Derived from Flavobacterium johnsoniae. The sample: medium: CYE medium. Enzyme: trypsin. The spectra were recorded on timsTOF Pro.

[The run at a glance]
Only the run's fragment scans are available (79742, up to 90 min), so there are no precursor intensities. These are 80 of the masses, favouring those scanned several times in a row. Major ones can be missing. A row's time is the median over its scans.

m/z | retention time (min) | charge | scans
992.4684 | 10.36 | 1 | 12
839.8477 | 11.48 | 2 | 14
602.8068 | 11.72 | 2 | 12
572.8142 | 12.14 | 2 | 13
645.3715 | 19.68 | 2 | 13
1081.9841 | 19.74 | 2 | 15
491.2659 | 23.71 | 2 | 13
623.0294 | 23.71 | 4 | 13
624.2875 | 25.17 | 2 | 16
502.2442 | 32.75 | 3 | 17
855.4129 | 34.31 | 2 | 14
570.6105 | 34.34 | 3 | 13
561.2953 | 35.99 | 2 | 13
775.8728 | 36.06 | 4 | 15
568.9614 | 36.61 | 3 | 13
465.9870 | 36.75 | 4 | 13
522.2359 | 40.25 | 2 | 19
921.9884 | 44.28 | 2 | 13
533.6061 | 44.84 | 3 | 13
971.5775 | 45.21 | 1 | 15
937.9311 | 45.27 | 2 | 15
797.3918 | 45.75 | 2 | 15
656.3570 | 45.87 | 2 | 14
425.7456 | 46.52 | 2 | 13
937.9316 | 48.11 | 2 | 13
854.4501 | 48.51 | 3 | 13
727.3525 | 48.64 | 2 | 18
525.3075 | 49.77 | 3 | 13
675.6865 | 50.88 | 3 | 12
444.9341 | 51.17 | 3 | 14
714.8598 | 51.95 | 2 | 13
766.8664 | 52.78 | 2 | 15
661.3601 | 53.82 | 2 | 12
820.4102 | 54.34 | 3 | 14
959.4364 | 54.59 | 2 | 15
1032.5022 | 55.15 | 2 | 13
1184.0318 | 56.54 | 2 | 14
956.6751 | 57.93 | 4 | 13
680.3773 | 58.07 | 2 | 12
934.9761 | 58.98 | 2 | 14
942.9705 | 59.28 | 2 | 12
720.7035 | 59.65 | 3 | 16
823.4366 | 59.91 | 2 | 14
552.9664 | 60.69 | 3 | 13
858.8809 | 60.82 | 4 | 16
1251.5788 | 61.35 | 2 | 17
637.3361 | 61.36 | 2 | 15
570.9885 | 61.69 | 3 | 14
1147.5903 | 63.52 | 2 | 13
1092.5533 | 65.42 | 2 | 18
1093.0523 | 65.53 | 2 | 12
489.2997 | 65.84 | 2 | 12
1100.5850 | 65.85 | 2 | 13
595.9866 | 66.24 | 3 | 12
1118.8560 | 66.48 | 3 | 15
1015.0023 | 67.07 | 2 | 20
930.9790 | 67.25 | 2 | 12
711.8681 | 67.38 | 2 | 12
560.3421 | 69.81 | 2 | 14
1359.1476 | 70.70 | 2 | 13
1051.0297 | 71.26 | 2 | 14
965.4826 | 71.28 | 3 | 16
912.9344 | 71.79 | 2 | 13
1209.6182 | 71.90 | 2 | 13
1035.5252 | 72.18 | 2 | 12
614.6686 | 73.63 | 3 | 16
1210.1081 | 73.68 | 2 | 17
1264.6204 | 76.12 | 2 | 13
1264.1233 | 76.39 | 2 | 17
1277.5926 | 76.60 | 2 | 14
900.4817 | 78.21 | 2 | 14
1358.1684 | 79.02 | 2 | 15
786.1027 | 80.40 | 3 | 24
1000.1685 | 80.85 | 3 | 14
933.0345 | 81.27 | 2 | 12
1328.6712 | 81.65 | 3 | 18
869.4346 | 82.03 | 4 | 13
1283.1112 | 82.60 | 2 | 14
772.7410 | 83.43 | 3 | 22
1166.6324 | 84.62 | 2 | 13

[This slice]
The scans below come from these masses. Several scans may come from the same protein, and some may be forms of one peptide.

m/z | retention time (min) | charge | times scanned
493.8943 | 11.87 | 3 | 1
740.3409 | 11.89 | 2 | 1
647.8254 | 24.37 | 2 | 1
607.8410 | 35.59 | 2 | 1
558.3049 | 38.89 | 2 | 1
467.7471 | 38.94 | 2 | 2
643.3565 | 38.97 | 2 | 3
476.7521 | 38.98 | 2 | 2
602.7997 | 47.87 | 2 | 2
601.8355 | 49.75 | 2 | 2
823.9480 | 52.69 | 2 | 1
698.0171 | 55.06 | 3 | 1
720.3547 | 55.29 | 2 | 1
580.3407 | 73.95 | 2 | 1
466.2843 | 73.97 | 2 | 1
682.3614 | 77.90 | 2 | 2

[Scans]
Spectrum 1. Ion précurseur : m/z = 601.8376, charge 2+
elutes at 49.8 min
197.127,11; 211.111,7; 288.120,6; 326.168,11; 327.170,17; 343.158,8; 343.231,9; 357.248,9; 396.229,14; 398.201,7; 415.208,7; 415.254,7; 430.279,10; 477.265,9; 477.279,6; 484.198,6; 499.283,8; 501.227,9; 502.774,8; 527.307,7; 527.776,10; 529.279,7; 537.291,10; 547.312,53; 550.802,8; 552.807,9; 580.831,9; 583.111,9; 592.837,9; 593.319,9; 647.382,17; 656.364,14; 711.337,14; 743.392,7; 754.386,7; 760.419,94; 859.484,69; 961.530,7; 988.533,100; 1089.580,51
Match: ITEVNVADTLK
Posterior probability: 0.99
From: Signal recognition particle protein (ffh, A0A1M5KVF0)
Marked peaks:
b2-H2O 197.127
int. ADT 288.120
b3-H2O 326.168
y3-H2O 343.231
y5 547.312
precursor-H2O++ 592.837
precursor-NH3++ 593.319
b6 656.364
y7-NH3 743.392
y7 760.419
y8 859.484
y9 988.533
y10 1089.580

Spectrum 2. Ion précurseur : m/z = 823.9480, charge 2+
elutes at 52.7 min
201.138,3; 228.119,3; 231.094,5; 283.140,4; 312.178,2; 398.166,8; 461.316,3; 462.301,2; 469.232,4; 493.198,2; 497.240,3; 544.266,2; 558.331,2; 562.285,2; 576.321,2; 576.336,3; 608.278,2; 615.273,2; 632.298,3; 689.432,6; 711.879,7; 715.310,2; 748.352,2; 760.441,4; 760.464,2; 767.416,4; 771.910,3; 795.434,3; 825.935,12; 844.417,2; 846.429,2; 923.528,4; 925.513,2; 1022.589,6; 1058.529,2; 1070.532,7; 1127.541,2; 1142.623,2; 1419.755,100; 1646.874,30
Match: NLPNADVYAIDVSKK
Posterior probability: 0.90
From: Release factor glutamine methyltransferase (prmC, A5F9R7)
Marked peaks:
int. PNA 283.140
y4 461.316
int. PNADV 497.240
y5-H2O 558.331
y5 576.336
b6-NH3 608.278
y6 689.432
y7 760.464
y8 923.528
y9 1022.589
y13 1419.755

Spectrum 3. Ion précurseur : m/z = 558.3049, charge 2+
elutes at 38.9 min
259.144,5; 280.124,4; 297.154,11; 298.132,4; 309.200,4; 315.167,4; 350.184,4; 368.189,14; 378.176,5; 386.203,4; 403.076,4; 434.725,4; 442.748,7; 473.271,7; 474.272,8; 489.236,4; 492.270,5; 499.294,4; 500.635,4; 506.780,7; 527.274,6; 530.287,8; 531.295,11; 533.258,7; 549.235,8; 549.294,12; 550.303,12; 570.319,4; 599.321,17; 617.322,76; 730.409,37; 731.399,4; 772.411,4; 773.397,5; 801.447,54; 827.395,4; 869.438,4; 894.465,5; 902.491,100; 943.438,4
Match: NVTAISGPATGK
Posterior probability: 0.99
From: Hypothetical lipoprotein (Fjoh_3417, A5FEE3)
Marked peaks:
b3-H2O 297.154
b3 315.167
b4-H2O 368.189
b4 386.203
y10-H2O++ 442.748
y5 473.271
y11-H2O++ 492.270
b5 499.294
y6 530.287
precursor-H2O++ 549.294
y7-H2O 599.321
y7 617.322
y8 730.409
y9 801.447
b10-H2O 894.465
y10 902.491

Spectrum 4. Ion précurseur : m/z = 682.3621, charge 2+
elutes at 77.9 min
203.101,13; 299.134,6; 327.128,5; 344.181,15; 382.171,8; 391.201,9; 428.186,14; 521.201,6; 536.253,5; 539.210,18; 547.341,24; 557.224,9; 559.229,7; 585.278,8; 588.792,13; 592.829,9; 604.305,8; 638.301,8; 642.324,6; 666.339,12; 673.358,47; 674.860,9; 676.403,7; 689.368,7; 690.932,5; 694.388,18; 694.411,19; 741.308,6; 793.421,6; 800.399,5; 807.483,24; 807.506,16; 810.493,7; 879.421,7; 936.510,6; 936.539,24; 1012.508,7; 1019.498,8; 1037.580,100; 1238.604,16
Match: YYTEIFSILSK
Posterior probability: 0.99
From: Glycosyltransferase involved in cell wall bisynthesis (SAMN05444388_105258, A0A1M5P838)
Marked peaks:
a2 299.134
b2 327.128
int. TEI 344.181
b3 428.186
b4-H2O 539.210
y5 547.341
b4 557.224
precursor-H2O++ 673.358
y6-H2O 676.403
y6 694.411
y7 807.506
y8 936.539
y9 1037.580

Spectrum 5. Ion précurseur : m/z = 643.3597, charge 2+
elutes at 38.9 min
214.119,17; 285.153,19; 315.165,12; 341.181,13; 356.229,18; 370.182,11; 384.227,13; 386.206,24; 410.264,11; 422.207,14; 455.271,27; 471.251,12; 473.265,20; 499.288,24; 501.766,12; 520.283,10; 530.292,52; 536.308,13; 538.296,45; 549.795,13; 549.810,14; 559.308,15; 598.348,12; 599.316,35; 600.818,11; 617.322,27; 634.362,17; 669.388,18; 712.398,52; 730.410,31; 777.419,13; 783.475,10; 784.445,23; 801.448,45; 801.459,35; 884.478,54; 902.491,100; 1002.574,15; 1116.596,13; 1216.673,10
Relative to scan 3, the neutral mass is about 170.11 Da heavier. Recurring here: scan 3's y5, y6, y7, y8, y9 and y10. Shifted by that mass: that scan's b5 to 669.388 (b7 here).
Match: AVNVTAISGPATGK
Posterior probability: 0.99
From: Hypothetical lipoprotein (Fjoh_3417, A5FEE3)
Marked peaks:
int. VN 214.119
b3 285.153
int. NVT 315.165
a4 356.229
b4 384.227
y5 473.265
y6 530.292
b6-H2O 538.296
y12-NH3++ 549.795
y7-H2O 599.316
y7 617.322
precursor-H2O++ 634.362
b7 669.388
y8-H2O 712.398
y8 730.410
y9 801.448
y10-H2O 884.478
y10 902.491

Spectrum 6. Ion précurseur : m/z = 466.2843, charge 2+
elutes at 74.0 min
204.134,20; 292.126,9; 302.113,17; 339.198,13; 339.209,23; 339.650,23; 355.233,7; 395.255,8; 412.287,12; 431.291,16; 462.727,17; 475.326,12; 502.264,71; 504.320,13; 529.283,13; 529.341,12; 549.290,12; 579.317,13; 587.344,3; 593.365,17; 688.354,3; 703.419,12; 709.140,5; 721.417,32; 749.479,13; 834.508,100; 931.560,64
Match: PIQYLLGK
Posterior probability: 0.99
From: Release factor glutamine methyltransferase (prmC, A5F9R7)
Marked peaks:
y2 204.134
int. QY 292.126
b3 339.198
b4 502.264
y5 593.365
y6 721.417
y7 834.508
precursor 931.560

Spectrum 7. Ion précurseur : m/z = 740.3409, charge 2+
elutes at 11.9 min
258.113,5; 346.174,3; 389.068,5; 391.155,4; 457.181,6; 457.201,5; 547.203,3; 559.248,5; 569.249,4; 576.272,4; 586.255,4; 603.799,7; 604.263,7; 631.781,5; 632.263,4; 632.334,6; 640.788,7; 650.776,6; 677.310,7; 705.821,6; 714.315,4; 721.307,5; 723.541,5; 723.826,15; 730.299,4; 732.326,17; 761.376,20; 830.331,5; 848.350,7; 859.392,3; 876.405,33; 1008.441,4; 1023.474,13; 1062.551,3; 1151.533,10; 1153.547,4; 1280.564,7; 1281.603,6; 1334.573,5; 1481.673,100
Match: AQEQFDEEEARK
Posterior probability: 0.99
From: Signal recognition particle protein (ffh, A0A1M5KVF0)
Marked peaks:
b4 457.201
y9++ 576.272
b5-H2O 586.255
b5 604.263
y10-H2O++ 631.781
y5 632.334
y10++ 640.788
y6 761.376
b7-H2O 830.331
b7 848.350
y7-NH3 859.392
y7 876.405
y8 1023.474
y9 1151.533
y10 1280.564

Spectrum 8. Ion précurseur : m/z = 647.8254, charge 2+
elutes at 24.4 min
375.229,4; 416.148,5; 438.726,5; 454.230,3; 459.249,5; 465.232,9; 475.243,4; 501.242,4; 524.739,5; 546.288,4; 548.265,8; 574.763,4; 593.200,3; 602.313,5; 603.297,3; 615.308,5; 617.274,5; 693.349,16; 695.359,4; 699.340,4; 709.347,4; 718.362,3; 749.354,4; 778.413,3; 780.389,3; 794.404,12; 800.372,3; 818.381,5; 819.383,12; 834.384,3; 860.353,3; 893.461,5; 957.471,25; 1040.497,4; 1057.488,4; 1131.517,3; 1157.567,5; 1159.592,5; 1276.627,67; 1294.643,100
Match: HTVYTFSPQSK
Posterior probability: 0.99
From: Hypothetical lipoprotein (Fjoh_3417, A5FEE3)
Marked peaks:
y4 459.249
int. TVYT 465.232
b4 501.242
y5 546.288
b10++ 574.763
y6 693.349
b6 749.354
y7 794.404
b7-H2O 818.381
y8 957.471
b10-NH3 1131.517
y10 1157.567

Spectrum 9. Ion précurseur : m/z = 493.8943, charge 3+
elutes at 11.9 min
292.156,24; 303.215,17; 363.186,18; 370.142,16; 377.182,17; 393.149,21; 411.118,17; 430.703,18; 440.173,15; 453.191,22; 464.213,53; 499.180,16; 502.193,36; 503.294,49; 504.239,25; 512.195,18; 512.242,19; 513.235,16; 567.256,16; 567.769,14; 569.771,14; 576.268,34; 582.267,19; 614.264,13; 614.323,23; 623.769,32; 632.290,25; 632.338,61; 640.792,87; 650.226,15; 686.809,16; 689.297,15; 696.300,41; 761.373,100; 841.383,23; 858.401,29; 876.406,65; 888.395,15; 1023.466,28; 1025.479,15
The same neutral mass as scan 7, at another charge and at about the same time. Shared peaks include scan 7's y5, y6, y7, y8, y9++ and y10++.
Match: AQEQFDEEEARK
Posterior probability: 0.99
From: Signal recognition particle protein (ffh, A0A1M5KVF0)
Marked peaks:
y2 303.215
b4-NH3 440.173
y4 503.294
y8++ 512.242
y9-H2O++ 567.256
y9++ 576.268
y5-H2O 614.323
y5 632.338
y10++ 640.792
y11-NH3++ 696.300
y6 761.373
y7-H2O 858.401
y7 876.406
y8 1023.466

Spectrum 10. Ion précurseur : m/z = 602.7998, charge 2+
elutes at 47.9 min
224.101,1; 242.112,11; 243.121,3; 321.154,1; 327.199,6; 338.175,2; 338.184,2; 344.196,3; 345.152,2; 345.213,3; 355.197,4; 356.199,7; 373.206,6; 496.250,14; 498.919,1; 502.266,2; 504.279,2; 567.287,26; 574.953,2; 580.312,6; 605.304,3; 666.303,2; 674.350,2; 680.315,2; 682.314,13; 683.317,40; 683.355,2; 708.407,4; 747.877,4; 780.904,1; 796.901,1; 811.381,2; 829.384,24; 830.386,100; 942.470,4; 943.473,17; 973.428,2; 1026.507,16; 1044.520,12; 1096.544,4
Match: unassigned

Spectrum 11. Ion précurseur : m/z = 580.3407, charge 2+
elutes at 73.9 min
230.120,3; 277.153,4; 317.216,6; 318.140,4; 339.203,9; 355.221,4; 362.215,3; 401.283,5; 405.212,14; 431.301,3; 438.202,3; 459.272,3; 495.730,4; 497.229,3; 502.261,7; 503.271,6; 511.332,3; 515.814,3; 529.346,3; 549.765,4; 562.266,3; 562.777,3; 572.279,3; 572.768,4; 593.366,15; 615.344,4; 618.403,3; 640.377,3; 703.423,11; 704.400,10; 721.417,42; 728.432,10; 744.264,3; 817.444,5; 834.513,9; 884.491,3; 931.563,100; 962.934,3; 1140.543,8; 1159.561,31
Compared with scan 6, the neutral mass is about 228.11 Da heavier. Recurring here: that scan's y5, y6 and y7.
Match: EVPIQYLLGK
Posterior probability: 0.99
From: Release factor glutamine methyltransferase (prmC, A5F9R7)
Marked peaks:
int. YL 277.153
y3 317.216
int. PIQ 339.203
int. IQY 405.212
int. PIQY 502.261
y9++ 515.814
y5 593.366
int. PIQYL 615.344
y6-NH3 704.400
y6 721.417
int. PIQYLL 728.432
y7 834.513
y8 931.563

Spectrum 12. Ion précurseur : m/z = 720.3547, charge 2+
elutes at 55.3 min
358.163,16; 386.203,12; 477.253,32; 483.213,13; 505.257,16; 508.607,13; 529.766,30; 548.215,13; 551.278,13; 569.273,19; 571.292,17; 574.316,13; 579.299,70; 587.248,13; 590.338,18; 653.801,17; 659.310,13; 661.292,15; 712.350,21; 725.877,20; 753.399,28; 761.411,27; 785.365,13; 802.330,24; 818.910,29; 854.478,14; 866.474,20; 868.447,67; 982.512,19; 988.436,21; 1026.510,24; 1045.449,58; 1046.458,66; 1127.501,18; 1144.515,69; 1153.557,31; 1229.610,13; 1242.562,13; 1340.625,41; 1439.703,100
Match: VGEQC[+57.0215]LYLAQMK
Posterior probability: 0.99
From: ABC-2 type transport system ATP-binding protein (SAMN05444388_102630, A0A1M5JP56)
Marked peaks:
y4 477.253
y9-NH3++ 569.273
y5 590.338
y6 753.399
y7 866.474
y8 1026.510
y11 1340.625
precursor 1439.703

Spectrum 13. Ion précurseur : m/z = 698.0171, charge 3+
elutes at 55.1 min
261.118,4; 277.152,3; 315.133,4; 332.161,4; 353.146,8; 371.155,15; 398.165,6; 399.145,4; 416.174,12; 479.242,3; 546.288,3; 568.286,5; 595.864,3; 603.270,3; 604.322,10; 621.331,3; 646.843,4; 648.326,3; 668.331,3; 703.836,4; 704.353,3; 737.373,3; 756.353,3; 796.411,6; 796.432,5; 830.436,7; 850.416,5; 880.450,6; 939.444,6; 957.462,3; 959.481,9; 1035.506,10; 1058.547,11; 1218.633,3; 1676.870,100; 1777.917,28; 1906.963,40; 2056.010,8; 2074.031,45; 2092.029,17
Match: ANETPTALHTVYTFSPQSK
Posterior probability: 0.65
From: Hypothetical lipoprotein (Fjoh_3417, A5FEE3), if the peptide is right
Marked peaks:
b3 315.133
int. FSP 332.161
b4-H2O 398.165
b4-NH3 399.145
b4 416.174
y8++ 479.242
y5 546.288
b11++ 568.286
y12++ 704.353
y15-NH3++ 830.436
y16-H2O++ 880.450
y8-H2O 939.444
y8 957.462
y15 1676.870
y16 1777.917
y17 1906.963
precursor 2092.029

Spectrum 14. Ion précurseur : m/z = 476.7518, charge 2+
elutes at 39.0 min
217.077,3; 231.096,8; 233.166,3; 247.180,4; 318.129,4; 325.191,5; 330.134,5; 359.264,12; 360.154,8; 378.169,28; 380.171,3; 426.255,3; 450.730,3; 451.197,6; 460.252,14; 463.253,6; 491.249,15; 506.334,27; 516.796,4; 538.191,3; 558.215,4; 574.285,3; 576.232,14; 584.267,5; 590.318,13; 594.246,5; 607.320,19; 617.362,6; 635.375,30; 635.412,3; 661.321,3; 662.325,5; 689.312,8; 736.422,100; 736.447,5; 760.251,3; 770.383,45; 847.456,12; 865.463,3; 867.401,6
Match: SETEFLVK
Posterior probability: 0.99
From: Hypothetical lipoprotein (Fjoh_3417, A5FEE3)
Marked peaks:
int. ET 231.096
b3 318.129
y3 359.264
int. TEFL 491.249
y4 506.334
b5-H2O 576.232
y5-H2O 617.362
y5 635.375
b6-H2O 689.312
y6 736.422
y7-H2O 847.456
y7 865.463

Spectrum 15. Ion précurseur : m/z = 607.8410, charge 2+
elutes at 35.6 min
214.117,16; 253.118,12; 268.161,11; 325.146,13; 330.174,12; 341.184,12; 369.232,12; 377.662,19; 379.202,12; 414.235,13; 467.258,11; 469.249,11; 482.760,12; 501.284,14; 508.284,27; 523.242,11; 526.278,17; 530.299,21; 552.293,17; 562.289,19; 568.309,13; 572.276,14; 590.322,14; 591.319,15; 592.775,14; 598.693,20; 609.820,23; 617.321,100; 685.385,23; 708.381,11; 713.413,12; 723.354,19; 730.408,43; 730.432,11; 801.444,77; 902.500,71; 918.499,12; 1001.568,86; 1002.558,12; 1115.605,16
Against scan 5, this peptide measures about 71.04 Da lighter. Shared peaks include scan 5's y6, y7, y8, y9 and y10. Moved by the same mass: scan 5's b3 to 214.117 (b2 here).
Match: VNVTAISGPATGK
Posterior probability: 0.99
From: Hypothetical lipoprotein (Fjoh_3417, A5FEE3)
Marked peaks:
b2 214.117
b4 414.235
b5-H2O 467.258
y11++ 501.284
y6 530.299
y7 617.321
b7 685.385
y8 730.408
y9 801.444
y10 902.500
y11 1001.568
y12 1115.605

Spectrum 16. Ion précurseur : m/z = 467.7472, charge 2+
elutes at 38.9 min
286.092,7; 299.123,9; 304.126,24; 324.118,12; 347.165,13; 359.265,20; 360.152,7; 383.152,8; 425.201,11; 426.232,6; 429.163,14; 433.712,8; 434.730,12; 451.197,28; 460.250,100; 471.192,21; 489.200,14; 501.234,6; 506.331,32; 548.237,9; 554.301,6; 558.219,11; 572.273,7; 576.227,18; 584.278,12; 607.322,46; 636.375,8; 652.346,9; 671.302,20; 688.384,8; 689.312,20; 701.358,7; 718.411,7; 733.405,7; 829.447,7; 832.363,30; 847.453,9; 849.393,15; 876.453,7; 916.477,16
Match: SET[-18.0106]EFLVK
Posterior probability: 0.45
Could also be: SETE[-18.0106]FLVK (confidence 0.35); SE[-18.0106]TEFLVK (confidence 0.05)
From: Hypothetical lipoprotein (Fjoh_3417, A5FEE3)
Marked peaks for the first candidate:
y3 359.265
int. T[-18.0106]EF 360.152
b4 429.163
int. ET[-18.0106]EF 489.200
y4 506.331
a5 548.237
b5-H2O 558.219
b5 576.227
b6-H2O 671.302
b6 689.312
y6 718.411
y7-H2O 829.447
y7 847.453

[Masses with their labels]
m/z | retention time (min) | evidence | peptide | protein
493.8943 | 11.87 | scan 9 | AQEQFDEEEARK | ffh
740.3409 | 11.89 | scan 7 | AQEQFDEEEARK | ffh
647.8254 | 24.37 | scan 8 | HTVYTFSPQSK | Hypothetical lipoprotein (A5FEE3)
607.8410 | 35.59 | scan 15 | VNVTAISGPATGK | Hypothetical lipoprotein (A5FEE3)
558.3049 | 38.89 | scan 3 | NVTAISGPATGK | Hypothetical lipoprotein (A5FEE3)
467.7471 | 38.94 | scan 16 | SET[-18.0106]EFLVK (site uncertain) | Hypothetical lipoprotein (A5FEE3)
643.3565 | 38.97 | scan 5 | AVNVTAISGPATGK | Hypothetical lipoprotein (A5FEE3)
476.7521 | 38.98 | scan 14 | SETEFLVK | Hypothetical lipoprotein (A5FEE3)
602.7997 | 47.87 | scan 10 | not assigned | -
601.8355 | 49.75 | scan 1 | ITEVNVADTLK | ffh
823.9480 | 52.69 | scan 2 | NLPNADVYAIDVSKK | prmC
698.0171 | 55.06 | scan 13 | ANETPTALHTVYTFSPQSK (uncertain) | Hypothetical lipoprotein (A5FEE3), if the peptide is right
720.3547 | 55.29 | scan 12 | VGEQC[+57.0215]LYLAQMK | ABC-2 type transport system ATP-binding protein (A0A1M5JP56)
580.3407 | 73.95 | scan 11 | EVPIQYLLGK | prmC
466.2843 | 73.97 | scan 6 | PIQYLLGK | prmC
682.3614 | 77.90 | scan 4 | YYTEIFSILSK | Glycosyltransferase involved in cell wall bisynthesis (A0A1M5P838)

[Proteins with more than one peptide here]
- Scans 1, 7 and 9: 2 peptides of Signal recognition particle protein (ffh, A0A1M5KVF0). These scans cover residues 22-32 and 306-317 of its 450 residues.
- Scans 2, 6 and 11: 3 peptides of Release factor glutamine methyltransferase (prmC, A5F9R7). These scans cover residues 68-77 and 137-151 of its 284 residues.
- Scans 3, 5, 8, 14, 15 and 16: 5 peptides of Hypothetical lipoprotein (Fjoh_3417, A5FEE3). These scans cover residues 39-52, 106-116 and 126-133 of its 138 residues. Scan 13 may belong here too.